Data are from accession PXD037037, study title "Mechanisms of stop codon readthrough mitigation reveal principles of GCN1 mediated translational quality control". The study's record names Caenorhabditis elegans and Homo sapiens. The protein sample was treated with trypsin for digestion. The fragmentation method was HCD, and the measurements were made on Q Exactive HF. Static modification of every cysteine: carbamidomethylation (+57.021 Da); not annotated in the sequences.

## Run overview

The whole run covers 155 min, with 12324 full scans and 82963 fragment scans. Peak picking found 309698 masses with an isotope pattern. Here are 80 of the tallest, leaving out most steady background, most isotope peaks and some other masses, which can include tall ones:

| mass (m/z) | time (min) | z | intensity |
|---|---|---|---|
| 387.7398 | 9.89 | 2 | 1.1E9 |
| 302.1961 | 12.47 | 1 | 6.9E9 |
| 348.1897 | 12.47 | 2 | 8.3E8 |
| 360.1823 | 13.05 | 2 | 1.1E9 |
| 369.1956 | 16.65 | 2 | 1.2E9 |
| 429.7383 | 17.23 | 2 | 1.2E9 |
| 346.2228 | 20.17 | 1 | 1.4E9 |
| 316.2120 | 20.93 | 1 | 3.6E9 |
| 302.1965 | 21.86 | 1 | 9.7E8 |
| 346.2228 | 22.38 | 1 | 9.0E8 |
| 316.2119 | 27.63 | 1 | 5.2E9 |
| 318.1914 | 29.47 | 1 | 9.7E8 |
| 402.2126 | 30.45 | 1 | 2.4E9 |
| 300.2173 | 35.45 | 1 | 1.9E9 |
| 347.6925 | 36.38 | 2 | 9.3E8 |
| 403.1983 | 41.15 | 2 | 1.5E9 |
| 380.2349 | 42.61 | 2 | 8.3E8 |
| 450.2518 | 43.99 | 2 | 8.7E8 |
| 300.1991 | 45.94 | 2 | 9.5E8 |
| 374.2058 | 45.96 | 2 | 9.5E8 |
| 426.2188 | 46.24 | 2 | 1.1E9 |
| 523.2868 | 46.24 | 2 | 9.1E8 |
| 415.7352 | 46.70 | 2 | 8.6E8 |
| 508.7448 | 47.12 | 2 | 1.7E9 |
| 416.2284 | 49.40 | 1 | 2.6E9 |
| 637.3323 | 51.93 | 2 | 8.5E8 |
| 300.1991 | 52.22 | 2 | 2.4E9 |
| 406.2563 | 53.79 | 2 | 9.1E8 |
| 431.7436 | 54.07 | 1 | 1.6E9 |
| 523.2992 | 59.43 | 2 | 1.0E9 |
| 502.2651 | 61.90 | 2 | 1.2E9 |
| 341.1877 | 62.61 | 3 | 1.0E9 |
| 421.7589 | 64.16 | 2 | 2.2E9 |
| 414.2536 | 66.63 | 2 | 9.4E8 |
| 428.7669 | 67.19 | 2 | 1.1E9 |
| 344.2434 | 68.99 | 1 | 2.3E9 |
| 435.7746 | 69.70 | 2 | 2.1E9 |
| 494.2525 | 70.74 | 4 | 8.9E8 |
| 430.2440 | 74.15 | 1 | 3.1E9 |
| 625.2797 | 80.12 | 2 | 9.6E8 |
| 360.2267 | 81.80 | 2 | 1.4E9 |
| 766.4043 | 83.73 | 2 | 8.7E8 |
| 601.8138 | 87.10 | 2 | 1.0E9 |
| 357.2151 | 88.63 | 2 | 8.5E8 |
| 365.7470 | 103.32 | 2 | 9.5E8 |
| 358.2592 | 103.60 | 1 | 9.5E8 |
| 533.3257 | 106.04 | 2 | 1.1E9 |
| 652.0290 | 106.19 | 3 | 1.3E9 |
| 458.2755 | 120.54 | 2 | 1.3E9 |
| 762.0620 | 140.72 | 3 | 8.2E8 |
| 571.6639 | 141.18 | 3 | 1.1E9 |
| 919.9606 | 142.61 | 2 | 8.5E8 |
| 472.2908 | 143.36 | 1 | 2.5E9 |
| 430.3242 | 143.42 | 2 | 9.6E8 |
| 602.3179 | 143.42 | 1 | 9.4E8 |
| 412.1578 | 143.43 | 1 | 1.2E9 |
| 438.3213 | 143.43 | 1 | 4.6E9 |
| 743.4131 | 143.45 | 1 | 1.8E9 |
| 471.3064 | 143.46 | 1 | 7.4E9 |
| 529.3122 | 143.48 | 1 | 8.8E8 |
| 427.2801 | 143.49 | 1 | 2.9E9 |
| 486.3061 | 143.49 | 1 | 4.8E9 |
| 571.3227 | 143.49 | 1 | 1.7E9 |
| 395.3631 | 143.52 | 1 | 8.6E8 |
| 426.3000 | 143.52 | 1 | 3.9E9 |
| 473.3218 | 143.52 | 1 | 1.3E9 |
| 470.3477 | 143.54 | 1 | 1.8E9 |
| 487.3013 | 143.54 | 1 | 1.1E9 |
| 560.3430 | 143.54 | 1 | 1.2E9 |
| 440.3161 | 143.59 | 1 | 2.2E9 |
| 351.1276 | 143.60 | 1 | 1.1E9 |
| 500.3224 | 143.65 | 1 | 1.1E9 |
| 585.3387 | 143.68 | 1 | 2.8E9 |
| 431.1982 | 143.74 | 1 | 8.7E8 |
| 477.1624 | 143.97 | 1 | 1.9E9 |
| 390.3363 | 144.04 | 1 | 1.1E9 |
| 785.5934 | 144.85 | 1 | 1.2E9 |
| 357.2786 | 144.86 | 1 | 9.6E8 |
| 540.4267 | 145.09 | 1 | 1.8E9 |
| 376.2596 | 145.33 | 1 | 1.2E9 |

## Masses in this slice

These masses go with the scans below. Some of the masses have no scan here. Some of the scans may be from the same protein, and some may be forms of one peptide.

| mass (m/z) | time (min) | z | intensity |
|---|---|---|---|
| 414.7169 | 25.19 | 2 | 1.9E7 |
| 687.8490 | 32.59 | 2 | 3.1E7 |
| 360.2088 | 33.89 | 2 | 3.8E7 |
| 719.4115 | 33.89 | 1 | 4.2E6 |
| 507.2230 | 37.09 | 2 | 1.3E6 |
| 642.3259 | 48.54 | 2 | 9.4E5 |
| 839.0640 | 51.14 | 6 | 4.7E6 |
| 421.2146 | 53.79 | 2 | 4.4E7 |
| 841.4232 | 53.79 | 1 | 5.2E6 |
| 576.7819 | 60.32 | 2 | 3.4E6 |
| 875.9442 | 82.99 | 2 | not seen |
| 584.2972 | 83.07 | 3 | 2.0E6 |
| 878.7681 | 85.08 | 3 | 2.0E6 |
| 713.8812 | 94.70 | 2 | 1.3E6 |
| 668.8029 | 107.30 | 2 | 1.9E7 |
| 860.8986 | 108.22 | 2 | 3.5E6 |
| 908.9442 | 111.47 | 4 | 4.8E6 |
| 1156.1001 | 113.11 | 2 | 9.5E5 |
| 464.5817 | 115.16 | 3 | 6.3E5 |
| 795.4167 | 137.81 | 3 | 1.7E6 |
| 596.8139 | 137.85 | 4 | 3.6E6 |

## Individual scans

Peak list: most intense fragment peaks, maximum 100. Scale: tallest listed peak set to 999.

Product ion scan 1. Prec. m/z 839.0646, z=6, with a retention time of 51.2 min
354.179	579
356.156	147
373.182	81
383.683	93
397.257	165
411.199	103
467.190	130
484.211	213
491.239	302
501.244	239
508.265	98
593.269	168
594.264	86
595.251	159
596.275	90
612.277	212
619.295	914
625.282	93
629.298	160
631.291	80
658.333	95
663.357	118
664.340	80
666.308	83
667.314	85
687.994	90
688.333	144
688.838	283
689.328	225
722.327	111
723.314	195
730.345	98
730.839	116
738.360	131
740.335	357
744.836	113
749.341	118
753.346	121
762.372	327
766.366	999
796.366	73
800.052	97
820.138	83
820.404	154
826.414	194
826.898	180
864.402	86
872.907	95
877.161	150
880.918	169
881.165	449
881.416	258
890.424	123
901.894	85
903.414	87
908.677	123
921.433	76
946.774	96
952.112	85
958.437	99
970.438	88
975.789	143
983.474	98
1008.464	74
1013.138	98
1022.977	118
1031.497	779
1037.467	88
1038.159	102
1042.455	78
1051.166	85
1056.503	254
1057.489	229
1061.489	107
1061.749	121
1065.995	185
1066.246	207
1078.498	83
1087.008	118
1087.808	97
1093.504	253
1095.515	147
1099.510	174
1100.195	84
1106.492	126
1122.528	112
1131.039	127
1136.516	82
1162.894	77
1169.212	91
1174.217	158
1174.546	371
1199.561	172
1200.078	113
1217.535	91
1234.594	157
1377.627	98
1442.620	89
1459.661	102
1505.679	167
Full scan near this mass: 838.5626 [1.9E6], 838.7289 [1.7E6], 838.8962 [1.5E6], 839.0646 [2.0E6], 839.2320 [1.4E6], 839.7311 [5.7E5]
Labelled peaks: nothing assigned
First choice: unidentified

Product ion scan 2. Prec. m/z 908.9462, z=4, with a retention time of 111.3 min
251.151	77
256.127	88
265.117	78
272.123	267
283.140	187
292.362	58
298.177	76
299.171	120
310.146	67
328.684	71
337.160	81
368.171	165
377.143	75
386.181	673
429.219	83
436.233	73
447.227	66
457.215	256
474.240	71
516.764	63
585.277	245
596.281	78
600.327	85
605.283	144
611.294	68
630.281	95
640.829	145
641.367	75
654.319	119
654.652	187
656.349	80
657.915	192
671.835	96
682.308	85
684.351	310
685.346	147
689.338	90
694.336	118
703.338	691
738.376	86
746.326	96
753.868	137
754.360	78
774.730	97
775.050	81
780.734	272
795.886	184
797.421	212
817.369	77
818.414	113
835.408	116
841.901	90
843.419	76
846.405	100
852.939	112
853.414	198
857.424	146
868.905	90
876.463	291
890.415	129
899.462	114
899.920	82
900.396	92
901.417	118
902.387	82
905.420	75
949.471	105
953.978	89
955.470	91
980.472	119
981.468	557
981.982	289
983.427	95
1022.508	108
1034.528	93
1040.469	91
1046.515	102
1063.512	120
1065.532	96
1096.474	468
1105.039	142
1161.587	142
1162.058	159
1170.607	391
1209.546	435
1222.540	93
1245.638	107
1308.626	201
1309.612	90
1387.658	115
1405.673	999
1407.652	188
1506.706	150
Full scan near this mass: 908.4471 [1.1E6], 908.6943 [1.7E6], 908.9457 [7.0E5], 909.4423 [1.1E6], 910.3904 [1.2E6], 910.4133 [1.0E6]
Labelled peaks: nothing assigned
First choice: none found

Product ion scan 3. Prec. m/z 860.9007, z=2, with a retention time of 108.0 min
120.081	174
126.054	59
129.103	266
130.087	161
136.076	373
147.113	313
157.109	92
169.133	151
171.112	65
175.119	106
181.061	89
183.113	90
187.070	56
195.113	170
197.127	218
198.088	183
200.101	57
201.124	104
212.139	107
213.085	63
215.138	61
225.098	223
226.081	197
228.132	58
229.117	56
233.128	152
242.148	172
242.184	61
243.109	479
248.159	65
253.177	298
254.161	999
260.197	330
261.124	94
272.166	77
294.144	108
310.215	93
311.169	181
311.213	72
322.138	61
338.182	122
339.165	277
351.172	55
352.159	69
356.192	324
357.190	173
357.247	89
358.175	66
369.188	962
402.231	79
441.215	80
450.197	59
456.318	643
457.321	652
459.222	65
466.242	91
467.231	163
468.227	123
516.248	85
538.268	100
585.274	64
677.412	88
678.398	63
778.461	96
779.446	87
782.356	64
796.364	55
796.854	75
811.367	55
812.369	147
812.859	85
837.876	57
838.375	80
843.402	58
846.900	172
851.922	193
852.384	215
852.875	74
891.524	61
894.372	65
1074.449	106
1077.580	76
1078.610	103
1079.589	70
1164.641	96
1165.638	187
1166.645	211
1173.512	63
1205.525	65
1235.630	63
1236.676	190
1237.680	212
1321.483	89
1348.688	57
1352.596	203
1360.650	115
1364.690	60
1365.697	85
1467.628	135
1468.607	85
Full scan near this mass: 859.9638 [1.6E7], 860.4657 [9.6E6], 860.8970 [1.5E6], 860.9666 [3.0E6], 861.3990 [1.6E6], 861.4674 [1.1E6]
Labelled peaks: 147.113 y1 +K; 260.197 y2 +I; 357.247 y3 +P; 1074.449 y9; 1173.512 y10 +V; 201.124 b2 +LS; 272.166 b3 +A; 129.103 y1-18; 130.087 y1-17; 812.369 y7-18; 183.113 b2-18; 852.384 precursor-17(2+); 120.081 immonium F
First choice: LSAFEVDEDDENPIK
Probability correct: 0.80
From: Synaptogyrin homolog 1 (sng-1, O76735), if the peptide is right

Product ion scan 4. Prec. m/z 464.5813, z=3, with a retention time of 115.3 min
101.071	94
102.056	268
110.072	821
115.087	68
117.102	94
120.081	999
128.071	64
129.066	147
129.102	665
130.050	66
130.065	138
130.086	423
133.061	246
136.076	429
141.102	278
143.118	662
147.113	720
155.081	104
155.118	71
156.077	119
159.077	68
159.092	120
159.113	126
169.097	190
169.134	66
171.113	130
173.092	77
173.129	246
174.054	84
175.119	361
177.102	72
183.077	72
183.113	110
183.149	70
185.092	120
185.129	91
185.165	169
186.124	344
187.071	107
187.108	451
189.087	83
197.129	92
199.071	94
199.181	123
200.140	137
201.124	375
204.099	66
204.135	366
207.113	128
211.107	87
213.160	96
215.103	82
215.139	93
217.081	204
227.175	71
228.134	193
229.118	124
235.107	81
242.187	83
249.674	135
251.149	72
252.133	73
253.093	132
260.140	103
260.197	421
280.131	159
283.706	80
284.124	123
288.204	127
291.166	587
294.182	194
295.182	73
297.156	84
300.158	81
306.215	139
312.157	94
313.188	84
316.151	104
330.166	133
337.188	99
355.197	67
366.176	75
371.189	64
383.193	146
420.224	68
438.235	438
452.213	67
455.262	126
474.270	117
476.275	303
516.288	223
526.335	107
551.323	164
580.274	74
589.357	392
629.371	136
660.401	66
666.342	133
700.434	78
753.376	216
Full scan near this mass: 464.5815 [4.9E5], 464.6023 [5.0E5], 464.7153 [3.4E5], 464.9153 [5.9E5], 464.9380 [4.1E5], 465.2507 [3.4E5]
Labelled peaks: 147.113 y1 +K; 260.197 y2 +L; 476.275 y4 +SE; 589.357 y5 +L; 295.182 y5(2+); 129.102 y1-18; 130.086 y1-17; 242.187 y2-18; 183.077 b2-18; 284.124 b3-18; 383.193 b4-18; 102.056 a1; 173.092 a2
First choice: EATVSESVLSELK
Probability correct: 0.90
From: Protein mago nashi homolog (mag-1, P49029)

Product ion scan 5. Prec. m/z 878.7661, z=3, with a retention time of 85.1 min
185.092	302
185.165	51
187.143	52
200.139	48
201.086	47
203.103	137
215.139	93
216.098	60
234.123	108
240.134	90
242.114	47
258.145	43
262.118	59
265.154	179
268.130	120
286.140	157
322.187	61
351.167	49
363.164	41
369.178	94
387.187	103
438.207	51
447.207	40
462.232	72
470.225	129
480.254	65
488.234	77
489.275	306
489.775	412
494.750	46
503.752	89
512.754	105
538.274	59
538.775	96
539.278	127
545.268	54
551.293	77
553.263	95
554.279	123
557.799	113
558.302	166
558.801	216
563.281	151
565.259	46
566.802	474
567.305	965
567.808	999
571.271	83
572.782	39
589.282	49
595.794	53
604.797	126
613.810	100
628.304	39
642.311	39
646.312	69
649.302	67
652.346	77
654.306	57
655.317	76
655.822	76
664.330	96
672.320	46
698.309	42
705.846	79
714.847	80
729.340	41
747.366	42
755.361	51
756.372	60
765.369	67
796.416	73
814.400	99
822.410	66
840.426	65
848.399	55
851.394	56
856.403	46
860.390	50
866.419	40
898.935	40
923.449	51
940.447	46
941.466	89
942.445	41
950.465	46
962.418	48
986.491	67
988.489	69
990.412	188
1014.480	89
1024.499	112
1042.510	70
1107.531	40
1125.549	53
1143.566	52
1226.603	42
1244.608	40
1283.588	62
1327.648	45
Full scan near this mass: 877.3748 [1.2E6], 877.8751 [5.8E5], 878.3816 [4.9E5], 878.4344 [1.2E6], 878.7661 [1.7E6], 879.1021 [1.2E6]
Labelled peaks: 265.154 y2 +FV; 215.139 b2 +IT; 480.254 b5 +GAH; 551.293 b6 +A; 652.346 b7 +T; 840.426 b9 +ST; 941.466 b10 +T; 1042.510 b11 +T; 1143.566 b12 +T; 1244.608 b13 +T; 462.232 y4-18; 563.281 y5-18; 664.330 y6-18; 765.369 y7-18; 866.419 y8-18; 822.410 b9-18; 923.449 b10-18; 1024.499 b11-18; 512.754 b11-18(2+); 1125.549 b12-18; 1226.603 b13-18; 613.810 b13-18(2+); 1327.648 b14-18; 714.847 b15-18(2+); 187.143 a2
First choice: ITGAHATSTTTTTTTTTTTTTTTNFV at M+1
Probability correct: 0.90
From: MARVEL domain-containing protein (CELE_M106.8, B1Q251)

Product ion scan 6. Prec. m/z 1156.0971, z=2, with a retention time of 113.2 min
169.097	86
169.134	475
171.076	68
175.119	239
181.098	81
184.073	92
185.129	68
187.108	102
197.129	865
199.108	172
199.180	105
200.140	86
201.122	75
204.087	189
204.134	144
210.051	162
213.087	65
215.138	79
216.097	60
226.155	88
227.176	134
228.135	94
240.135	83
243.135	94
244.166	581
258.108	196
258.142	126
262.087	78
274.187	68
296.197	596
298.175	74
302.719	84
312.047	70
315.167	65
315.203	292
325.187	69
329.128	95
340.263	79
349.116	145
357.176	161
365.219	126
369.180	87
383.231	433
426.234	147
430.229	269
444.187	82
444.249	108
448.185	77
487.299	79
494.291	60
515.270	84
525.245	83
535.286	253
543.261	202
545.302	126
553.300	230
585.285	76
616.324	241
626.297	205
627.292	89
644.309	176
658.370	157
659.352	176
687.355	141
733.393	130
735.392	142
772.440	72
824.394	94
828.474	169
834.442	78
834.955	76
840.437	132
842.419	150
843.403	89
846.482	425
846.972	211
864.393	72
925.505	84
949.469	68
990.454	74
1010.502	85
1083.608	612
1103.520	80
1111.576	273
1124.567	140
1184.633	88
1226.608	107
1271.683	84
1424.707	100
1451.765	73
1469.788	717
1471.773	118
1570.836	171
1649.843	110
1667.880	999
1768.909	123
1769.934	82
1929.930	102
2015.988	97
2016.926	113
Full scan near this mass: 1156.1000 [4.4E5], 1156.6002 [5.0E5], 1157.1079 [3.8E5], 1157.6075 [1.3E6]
Labelled peaks: 244.166 y2 +PK; 315.203 y3 +A; 444.249 y4 +E; 545.302 y5 +T; 658.370 y6 +I; 828.474 y8 +GI; 1083.608 y11 +PAS; 1184.633 y12 +T; 1271.683 y13 +S; 1469.788 y15 +PT; 735.392 y15(2+); 1570.836 y16 +T; 1667.880 y17 +P; 834.442 y17(2+); 1768.909 y18 +T; 2015.988 y20 +SC; 197.129 b2 +PV; 296.197 b3 +V; 383.231 b4 +S; 543.261 b5 +C; 644.309 b6 +T; 842.419 b8 +PT; 226.155 y2-18; 298.175 y3-17; 426.234 y4-18; 1451.765 y15-18; 1649.843 y17-18; 365.219 b4-18; 525.245 b5-18; 626.297 b6-18; 824.394 b8-18; 169.134 a2; 169.097 PA internal; 181.098 TP-18 internal; 187.108 VS internal; 199.108 TP internal; 199.180 II-28 internal; 215.138 IT internal; 216.097 ASG internal; 227.176 II internal; 240.135 SGI-18 internal; 258.142 SGI internal; 262.087 CT internal; 349.116 SCT internal; 357.176 STPA internal; 448.185 VSCT internal; 585.285 PTPTST internal
First choice: PVVSCTPTPTSTPASGIITEAPK
Probability correct: 0.99
From: Methionine--tRNA ligase, cytoplasmic (mars-1, Q20970)

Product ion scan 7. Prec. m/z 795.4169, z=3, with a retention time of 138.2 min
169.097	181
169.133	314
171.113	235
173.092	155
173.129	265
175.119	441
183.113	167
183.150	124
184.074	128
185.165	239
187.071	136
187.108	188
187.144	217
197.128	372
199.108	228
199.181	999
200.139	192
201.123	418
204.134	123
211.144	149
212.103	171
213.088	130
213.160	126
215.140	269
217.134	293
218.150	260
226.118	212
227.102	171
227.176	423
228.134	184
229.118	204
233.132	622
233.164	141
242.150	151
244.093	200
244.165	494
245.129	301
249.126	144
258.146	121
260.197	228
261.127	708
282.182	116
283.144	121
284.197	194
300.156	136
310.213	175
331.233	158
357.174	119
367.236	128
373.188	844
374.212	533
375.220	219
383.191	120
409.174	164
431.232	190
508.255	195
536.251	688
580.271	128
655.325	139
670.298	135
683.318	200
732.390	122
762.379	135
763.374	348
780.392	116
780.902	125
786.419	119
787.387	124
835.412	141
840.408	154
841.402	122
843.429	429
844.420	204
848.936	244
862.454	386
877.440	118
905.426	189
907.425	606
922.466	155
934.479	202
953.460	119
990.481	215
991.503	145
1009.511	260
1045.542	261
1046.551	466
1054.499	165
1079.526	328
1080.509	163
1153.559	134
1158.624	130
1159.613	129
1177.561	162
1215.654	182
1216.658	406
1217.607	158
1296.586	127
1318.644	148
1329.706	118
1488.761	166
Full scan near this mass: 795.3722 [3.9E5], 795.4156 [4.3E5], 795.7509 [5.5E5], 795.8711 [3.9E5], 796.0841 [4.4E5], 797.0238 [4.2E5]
Labelled peaks: 218.150 y2 +AK; 331.233 y3 +L; 763.374 y7; 862.454 y8 +V; 1009.511 y9 +F; 1318.644 y12 +ATH; 1488.761 y14 +GL; 780.392 y15(2+) +A; 848.936 y16(2+) +H; 922.466 y17(2+) +F; 1079.526 y21(2+); 227.176 b2 +LL; 284.197 b3 +G; 953.460 b10; 200.139 y2-18; 201.123 y2-17; 373.188 y7-18(2+); 991.503 y9-18; 840.408 y16-17(2+); 199.181 a2; 242.150 LGA internal; 244.093 GAD internal; 357.174 LGAD internal
First choice: LLGADAFHAGLATHFVESSELAK
Probability correct: 0.99
From: 3-hydroxyisobutyryl-CoA hydrolase, mitochondrial (hach-1, Q19278)

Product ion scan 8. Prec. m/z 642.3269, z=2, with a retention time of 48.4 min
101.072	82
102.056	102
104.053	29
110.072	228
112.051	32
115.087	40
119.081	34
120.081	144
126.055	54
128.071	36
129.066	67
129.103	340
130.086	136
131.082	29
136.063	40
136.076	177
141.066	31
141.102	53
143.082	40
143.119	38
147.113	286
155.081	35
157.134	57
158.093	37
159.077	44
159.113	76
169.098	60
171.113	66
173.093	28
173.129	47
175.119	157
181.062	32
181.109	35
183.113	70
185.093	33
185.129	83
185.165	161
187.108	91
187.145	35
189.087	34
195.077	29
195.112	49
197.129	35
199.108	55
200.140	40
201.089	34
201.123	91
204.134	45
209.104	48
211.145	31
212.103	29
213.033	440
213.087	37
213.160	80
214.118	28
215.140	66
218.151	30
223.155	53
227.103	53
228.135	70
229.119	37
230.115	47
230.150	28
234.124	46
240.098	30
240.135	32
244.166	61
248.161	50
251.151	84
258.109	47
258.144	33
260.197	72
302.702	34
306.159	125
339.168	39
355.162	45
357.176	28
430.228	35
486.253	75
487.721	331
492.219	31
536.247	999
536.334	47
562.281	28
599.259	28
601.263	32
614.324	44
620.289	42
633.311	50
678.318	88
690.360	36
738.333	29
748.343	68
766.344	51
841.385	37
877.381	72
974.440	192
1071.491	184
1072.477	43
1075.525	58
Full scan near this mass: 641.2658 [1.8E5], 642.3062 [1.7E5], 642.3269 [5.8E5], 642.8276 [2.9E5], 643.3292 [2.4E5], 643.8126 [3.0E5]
Labelled peaks: 175.119 y1 +R; 306.159 y2 +M; 492.219 y4 +GE; 620.289 y5 +Q; 748.343 y6 +Q; 877.381 y7 +E; 974.440 y8 +P; 487.721 y8(2+); 1071.491 y9 +P; 536.247 y9(2+); 213.160 b2 +IV; 158.093 y1-17; 185.165 a2; 633.311 precursor-18(2+); 355.162 PEQ internal; 101.072 immonium Q; 102.056 immonium E; 104.053 immonium M
First choice: IVPPEQQGEMR
Probability correct: 0.99
From: BRO1 domain-containing protein (ego-2, H8ESG1)

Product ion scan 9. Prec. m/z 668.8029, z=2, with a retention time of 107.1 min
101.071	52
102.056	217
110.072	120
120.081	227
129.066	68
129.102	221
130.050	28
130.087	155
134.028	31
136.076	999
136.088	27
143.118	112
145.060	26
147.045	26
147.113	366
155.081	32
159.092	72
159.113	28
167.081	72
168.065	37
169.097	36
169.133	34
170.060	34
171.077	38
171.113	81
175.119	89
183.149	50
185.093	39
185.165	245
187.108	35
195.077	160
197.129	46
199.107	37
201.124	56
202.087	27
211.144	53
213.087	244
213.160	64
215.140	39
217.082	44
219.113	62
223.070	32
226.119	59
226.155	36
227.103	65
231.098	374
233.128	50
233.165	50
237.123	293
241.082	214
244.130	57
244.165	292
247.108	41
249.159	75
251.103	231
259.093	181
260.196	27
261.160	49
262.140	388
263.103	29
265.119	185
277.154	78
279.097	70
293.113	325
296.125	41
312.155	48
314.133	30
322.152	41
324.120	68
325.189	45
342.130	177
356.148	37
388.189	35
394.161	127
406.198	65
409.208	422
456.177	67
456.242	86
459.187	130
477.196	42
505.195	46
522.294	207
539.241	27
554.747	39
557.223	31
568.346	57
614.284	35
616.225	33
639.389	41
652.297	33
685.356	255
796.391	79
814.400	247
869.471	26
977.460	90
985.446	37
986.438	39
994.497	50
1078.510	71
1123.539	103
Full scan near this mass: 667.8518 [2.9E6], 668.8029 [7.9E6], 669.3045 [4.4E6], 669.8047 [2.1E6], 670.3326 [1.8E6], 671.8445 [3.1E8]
Labelled peaks: 147.113 y1 +K; 262.140 y2 +D; 409.208 y3 +F; 522.294 y4 +L; 685.356 y5 +Y; 814.400 y6 +E; 977.460 y7 +Y; 1078.510 y8 +T; 259.093 b2 +EE; 129.102 y1-18; 130.087 y1-17; 244.130 y2-18; 796.391 y6-18; 241.082 b2-18; 342.130 b3-18; 505.195 b4-18; 102.056 a1; 231.098 a2; 233.165 LF-28 internal; 237.123 TY-28 internal; 247.108 TY-18 internal; 249.159 YL-28 internal; 261.160 LF internal; 263.103 FD internal; 265.119 TY internal; 277.154 YL internal; 293.113 YE internal; 388.189 EYL-18 internal; 394.161 ETY internal; 406.198 EYL internal; 456.177 YEY internal; 557.223 TYEY internal; 120.081 immonium F; 136.076 immonium Y
First choice: EETYEYLFDK
Probability correct: 0.99
From: Fatty acid-binding protein homolog 1 (lbp-1, Q20223)

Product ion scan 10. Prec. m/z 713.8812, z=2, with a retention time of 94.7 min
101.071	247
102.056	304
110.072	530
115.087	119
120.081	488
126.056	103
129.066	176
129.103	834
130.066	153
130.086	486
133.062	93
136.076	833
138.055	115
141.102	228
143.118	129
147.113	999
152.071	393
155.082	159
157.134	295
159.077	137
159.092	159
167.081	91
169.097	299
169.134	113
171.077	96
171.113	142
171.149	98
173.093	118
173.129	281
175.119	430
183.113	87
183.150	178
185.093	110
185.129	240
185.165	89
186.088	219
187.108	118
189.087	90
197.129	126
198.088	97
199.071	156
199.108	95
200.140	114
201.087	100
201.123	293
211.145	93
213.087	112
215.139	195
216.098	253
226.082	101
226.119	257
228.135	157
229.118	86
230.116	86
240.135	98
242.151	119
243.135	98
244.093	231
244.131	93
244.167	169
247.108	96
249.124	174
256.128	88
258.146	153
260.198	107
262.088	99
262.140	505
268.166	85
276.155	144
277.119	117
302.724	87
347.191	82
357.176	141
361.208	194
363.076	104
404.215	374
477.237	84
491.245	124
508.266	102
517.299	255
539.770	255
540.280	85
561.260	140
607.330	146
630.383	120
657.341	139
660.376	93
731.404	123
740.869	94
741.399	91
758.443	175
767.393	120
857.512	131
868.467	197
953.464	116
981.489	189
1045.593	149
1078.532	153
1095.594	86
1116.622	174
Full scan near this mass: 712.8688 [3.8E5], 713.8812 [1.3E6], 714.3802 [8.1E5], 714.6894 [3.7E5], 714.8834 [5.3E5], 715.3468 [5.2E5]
Labelled peaks: 147.113 y1 +K; 262.140 y2 +D; 361.208 y3 +V; 660.376 y5 +WI; 731.404 y6 +A; 868.467 y7 +H; 1095.594 y9 +NI; 657.341 y11(2+) +AM[Oxidation]; 185.129 b2 +IA; 767.393 b7; 953.464 b8 +W; 477.237 b8(2+); 129.103 y1-18; 130.086 y1-17; 244.131 y2-18; 268.166 b3-64; 157.134 a2; 508.266 IHAW internal; 110.072 immonium H; 159.092 immonium W
First choice: IAM[Oxidation]NIHAWIVDK
Probability correct: 0.99
From: Disease resistance R13L4/SHOC-2-like LRR domain-containing protein (CELE_F56A8.3, Q95ZS5)

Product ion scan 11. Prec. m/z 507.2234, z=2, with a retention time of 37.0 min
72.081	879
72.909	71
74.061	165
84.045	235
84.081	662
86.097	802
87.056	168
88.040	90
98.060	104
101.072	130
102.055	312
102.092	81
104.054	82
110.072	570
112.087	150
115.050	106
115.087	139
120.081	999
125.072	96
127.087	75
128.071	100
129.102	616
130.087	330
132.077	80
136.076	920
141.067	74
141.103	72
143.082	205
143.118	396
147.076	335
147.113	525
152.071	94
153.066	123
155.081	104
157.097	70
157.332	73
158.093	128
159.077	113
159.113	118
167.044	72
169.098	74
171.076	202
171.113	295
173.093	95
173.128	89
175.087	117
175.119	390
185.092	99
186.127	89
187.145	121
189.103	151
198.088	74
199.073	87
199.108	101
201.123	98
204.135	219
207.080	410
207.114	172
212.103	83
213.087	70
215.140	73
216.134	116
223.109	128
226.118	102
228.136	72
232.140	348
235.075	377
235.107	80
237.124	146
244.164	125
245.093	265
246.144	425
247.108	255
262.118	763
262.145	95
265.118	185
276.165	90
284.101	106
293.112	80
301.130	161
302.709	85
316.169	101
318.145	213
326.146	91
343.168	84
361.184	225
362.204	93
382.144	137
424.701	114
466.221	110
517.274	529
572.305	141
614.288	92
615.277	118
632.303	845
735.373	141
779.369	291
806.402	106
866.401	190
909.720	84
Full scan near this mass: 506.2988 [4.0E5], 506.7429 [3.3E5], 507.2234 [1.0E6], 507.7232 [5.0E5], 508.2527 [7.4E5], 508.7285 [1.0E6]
Labelled peaks: 175.119 y1 +R; 232.140 y2 +G; 361.184 y3 +E; 517.274 y5 +GV; 632.303 y6 +N[Deamidated]; 779.369 y7 +F; 866.401 y8 +S; 235.075 b2 +M[Oxidation]S; 382.144 b3 +F; 158.093 y1-17; 614.288 y6-18; 615.277 y6-17; 424.701 y8-18(2+); 171.076 b2-64; 318.145 b3-64; 207.080 a2; 72.081 immonium V; 84.045 immonium E-18; 102.055 immonium E; 104.054 immonium M; 112.087 immonium R-17; 120.081 immonium F
First choice: M[Oxidation]SFN[Deamidated]GVEGR
Probability correct: 0.99
From: Fatty acid-binding protein homolog 1 (lbp-1, Q20223)

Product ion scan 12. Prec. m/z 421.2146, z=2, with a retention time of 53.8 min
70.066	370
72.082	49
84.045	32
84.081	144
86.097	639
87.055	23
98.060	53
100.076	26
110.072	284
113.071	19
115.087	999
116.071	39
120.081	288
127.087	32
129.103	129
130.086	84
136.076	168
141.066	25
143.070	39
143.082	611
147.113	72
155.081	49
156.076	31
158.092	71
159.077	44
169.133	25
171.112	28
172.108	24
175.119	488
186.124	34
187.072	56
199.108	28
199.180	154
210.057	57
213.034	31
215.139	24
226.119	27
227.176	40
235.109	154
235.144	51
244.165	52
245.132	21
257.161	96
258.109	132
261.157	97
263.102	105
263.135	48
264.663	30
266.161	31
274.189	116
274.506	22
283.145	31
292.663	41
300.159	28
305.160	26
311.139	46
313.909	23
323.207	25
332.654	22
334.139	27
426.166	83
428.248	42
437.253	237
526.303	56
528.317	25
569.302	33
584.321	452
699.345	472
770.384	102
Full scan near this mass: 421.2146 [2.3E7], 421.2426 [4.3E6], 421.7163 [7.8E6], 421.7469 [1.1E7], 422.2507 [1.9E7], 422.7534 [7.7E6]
Labelled peaks: 175.119 y1 +R; 274.189 y2 +V; 437.253 y3 +Y; 584.321 y4 +F; 292.663 y4(2+); 699.345 y5 +D; 770.384 y6 +A; 143.082 b2 +AA; 258.109 b3 +D; 158.092 y1-17; 257.161 y2-17; 115.087 a2; 159.077 AD-28 internal; 187.072 AD internal; 235.109 DF-28 internal; 263.102 DF internal; 283.145 FY-28 internal; 311.139 FY internal; 334.139 ADF internal; 426.166 DFY internal; 72.082 immonium V; 120.081 immonium F; 136.076 immonium Y
First choice: AADFYVR
Probability correct: 0.99
From: Protein mago nashi homolog (mag-1, P49029)

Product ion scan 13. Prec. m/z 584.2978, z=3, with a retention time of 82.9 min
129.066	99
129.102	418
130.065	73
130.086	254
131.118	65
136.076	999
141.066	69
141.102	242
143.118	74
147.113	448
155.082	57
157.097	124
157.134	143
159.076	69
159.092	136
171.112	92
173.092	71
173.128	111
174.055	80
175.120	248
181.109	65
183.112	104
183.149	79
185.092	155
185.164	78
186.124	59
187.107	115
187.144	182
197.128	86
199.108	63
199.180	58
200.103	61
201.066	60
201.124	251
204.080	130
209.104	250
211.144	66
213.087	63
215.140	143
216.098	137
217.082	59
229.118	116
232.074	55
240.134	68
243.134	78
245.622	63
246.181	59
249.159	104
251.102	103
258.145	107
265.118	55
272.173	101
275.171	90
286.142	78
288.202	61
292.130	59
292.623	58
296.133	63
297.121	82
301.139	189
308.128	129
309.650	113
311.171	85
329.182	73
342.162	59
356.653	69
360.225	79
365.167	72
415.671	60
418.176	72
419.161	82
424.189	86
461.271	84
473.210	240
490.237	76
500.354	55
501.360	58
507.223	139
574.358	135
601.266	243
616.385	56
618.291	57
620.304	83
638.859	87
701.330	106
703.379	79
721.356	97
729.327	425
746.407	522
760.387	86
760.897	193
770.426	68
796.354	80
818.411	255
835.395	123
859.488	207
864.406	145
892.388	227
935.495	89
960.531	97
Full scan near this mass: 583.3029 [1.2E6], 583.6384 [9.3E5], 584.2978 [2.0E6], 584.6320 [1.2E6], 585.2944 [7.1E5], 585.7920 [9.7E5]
Labelled peaks: 147.113 y1 +K; 246.181 y2 +V; 360.225 y3 +N; 461.271 y4 +T; 574.358 y5 +L; 746.407 y7 +GD; 859.488 y8 +L; 473.210 b4; 601.266 b5 +Q; 301.139 b5(2+); 729.327 b6 +Q; 365.167 b6(2+); 892.388 b7 +Y; 129.102 y1-18; 130.086 y1-17; 292.130 b5-18(2+); 292.623 b5-17(2+); 356.653 b6-17(2+); 701.330 a6; 286.142 LGD internal; 311.171 LTN-18 internal; 329.182 LTN internal; 136.076 immonium Y
First choice: SRNDQQYLGDLTNVK
Probability correct: 0.99
From: CDC50 family protein chat-1 (chat-1, H2L0H3)

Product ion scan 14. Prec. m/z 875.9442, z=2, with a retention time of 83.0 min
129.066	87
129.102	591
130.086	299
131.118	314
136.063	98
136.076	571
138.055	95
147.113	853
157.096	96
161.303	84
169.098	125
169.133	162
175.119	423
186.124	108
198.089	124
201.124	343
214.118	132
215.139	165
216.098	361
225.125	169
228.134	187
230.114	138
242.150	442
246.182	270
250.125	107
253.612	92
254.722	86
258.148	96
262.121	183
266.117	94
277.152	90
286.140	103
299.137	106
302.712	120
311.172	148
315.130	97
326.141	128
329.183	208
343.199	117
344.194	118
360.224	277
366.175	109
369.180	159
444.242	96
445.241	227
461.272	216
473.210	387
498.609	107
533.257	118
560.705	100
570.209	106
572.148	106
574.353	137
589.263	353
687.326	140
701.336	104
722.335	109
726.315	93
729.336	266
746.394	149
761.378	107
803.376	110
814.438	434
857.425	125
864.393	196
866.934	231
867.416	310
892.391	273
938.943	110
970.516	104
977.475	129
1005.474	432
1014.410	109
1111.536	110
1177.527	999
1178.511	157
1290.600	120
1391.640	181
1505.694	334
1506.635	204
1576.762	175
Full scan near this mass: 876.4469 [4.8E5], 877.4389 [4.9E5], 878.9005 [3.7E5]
Same neutral mass as scan 13, in a different charge state and at about the same time. Shared peaks include that scan's b6, b7, y1, y2, y3, y4, y5 and y7.
Labelled peaks: 147.113 y1 +K; 246.182 y2 +V; 360.224 y3 +N; 461.272 y4 +T; 574.353 y5 +L; 746.394 y7 +GD; 473.210 b4; 729.336 b6 +QQ; 892.391 b7 +Y; 1005.474 b8 +L; 1177.527 b10 +GD; 589.263 b10(2+); 1290.600 b11 +L; 1391.640 b12 +T; 1505.694 b13 +N; 129.102 y1-18; 130.086 y1-17; 343.199 y3-17; 444.242 y4-17; 687.326 b12-18(2+); 701.336 a6; 864.393 a7; 977.475 a8; 866.934 precursor-18(2+); 867.416 precursor-17(2+); 186.124 NV-28 internal; 198.089 TN-18 internal; 214.118 NV internal; 215.139 LT internal; 216.098 TN internal; 277.152 YL internal; 286.140 LGD internal; 311.172 LTN-18 internal; 329.183 LTN internal; 136.076 immonium Y
First choice: SRNDQQYLGDLTNVK
Probability correct: 0.99
From: CDC50 family protein chat-1 (chat-1, H2L0H3)

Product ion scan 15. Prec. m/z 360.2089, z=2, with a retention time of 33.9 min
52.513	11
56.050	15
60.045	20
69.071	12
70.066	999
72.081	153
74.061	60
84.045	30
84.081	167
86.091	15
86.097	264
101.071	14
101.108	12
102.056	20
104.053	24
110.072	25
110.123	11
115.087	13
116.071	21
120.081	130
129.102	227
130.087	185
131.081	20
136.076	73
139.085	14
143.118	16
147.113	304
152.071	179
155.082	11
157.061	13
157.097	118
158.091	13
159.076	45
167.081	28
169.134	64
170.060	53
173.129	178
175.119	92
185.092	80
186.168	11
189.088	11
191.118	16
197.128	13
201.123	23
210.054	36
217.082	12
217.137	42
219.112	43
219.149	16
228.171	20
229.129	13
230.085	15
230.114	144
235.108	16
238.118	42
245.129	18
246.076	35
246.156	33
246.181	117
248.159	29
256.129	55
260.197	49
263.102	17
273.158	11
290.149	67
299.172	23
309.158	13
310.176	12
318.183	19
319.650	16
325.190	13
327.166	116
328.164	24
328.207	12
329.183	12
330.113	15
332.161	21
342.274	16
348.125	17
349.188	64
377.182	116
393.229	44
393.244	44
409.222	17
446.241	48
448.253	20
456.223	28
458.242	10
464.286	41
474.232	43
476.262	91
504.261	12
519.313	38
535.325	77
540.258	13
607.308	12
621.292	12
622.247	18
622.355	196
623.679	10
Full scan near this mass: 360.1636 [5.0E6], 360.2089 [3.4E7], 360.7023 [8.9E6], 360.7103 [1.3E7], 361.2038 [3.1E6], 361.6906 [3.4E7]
Labelled peaks: 147.113 y1 +K; 246.181 y2 +V; 464.286 y4 +AF; 535.325 y5 +A; 622.355 y6 +S; 185.092 b2 +PS; 256.129 b3 +A; 327.166 b4 +A; 474.232 b5 +F; 129.102 y1-18; 130.087 y1-17; 228.171 y2-18; 167.081 b2-18; 238.118 b3-18; 309.158 b4-18; 456.223 b5-18; 157.097 a2; 299.172 a4; 446.241 a5; 131.081 SA-28 internal; 159.076 SA internal; 191.118 AF-28 internal; 219.112 AF internal; 230.114 SAA internal; 290.149 AAF internal; 318.183 AFV internal; 377.182 SAAF internal; 60.045 immonium S; 70.066 immonium P; 72.081 immonium V; 84.081 immonium K-17; 101.108 immonium K; 120.081 immonium F
First choice: PSAAFVK
Probability correct: 0.99
From: Disease resistance R13L4/SHOC-2-like LRR domain-containing protein (CELE_F56A8.3, Q95ZS5)

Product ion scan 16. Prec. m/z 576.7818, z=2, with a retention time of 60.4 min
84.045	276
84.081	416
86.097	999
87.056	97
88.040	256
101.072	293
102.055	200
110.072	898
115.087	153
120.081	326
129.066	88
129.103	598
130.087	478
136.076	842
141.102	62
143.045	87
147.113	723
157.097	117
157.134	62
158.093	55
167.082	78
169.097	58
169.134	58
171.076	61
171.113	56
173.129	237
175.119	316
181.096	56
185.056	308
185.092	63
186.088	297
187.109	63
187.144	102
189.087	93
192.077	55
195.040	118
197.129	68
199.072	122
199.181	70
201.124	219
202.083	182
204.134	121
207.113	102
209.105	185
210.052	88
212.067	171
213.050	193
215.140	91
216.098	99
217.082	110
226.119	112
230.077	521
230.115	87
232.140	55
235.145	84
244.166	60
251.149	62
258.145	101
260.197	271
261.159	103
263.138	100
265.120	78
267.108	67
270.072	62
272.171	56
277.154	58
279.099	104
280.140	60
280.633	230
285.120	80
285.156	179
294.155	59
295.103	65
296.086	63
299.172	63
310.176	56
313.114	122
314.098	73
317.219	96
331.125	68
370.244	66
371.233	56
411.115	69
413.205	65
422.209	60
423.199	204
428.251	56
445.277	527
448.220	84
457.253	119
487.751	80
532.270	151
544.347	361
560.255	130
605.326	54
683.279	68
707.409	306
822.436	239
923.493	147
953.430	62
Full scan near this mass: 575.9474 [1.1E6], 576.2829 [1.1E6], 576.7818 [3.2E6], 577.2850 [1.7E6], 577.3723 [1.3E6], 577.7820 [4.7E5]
Labelled peaks: 147.113 y1 +K; 260.197 y2 +I; 445.277 y4 +GQ; 544.347 y5 +V; 707.409 y6 +Y; 822.436 y7 +D; 923.493 y8 +T; 230.077 b2 +DN; 331.125 b3 +T; 129.103 y1-18; 130.087 y1-17; 370.244 y3-18; 371.233 y3-17; 428.251 y4-17; 212.067 b2-18; 213.050 b2-17; 313.114 b3-18; 314.098 b3-17; 88.040 a1; 202.083 a2; 285.156 VGQ internal; 299.172 GQI internal; 448.220 YVGQ internal; 84.045 immonium Q-17; 84.081 immonium K-17; 86.097 immonium L/I; 87.056 immonium N; 101.072 immonium Q; 136.076 immonium Y
First choice: DNTDYVGQIK
Probability correct: 0.99
From: SCAVenger receptor (CD36 family) related (scav-4, Q19344)

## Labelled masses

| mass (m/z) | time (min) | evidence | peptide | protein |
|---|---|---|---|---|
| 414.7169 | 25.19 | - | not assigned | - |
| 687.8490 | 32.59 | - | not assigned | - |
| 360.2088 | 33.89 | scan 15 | PSAAFVK | Disease resistance R13L4/SHOC-2-like LRR domain-containing protein (Q95ZS5) |
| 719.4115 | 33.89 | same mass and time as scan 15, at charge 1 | PSAAFVK | Disease resistance R13L4/SHOC-2-like LRR domain-containing protein (Q95ZS5) |
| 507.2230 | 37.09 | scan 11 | M[Oxidation]SFN[Deamidated]GVEGR | lbp-1 |
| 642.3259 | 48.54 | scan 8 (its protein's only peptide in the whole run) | IVPPEQQGEMR | ego-2 (rests on one peptide) |
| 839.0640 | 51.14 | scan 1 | not assigned | - |
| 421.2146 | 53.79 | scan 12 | AADFYVR | mag-1 |
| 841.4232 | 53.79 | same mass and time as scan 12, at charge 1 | AADFYVR | mag-1 |
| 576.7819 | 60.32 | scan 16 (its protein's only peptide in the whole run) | DNTDYVGQIK | scav-4 (rests on one peptide) |
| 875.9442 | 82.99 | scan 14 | SRNDQQYLGDLTNVK | chat-1 |
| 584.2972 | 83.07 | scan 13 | SRNDQQYLGDLTNVK | chat-1 |
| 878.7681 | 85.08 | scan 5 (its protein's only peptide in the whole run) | ITGAHATSTTTTTTTTTTTTTTTNFV at M+1 | MARVEL domain-containing protein (B1Q251) (rests on one peptide) |
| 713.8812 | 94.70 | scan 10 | IAM[Oxidation]NIHAWIVDK | Disease resistance R13L4/SHOC-2-like LRR domain-containing protein (Q95ZS5) |
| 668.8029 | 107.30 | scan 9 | EETYEYLFDK | lbp-1 |
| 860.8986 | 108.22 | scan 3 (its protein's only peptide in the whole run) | LSAFEVDEDDENPIK (uncertain) | sng-1, if the peptide is right (rests on one peptide) |
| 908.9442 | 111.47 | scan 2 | not assigned | - |
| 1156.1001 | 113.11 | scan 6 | PVVSCTPTPTSTPASGIITEAPK | mars-1 |
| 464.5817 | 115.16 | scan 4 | EATVSESVLSELK | mag-1 |
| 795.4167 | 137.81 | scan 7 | LLGADAFHAGLATHFVESSELAK | hach-1 |
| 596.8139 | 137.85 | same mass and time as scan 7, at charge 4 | LLGADAFHAGLATHFVESSELAK | hach-1 |

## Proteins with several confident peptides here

- Scans 4 and 12: 2 peptides of Protein mago nashi homolog (mag-1, P49029). These scans cover residues 8-14 and 55-67 of its 152 residues.
- Scans 9 and 11: 2 peptides of Fatty acid-binding protein homolog 1 (lbp-1, Q20223). These scans cover residues 128-137 and 144-152 of its 159 residues.
- Scans 10 and 15: 2 peptides of Disease resistance R13L4/SHOC-2-like LRR domain-containing protein (CELE_F56A8.3, Q95ZS5). These scans cover residues 296-302 and 349-360 of its 444 residues.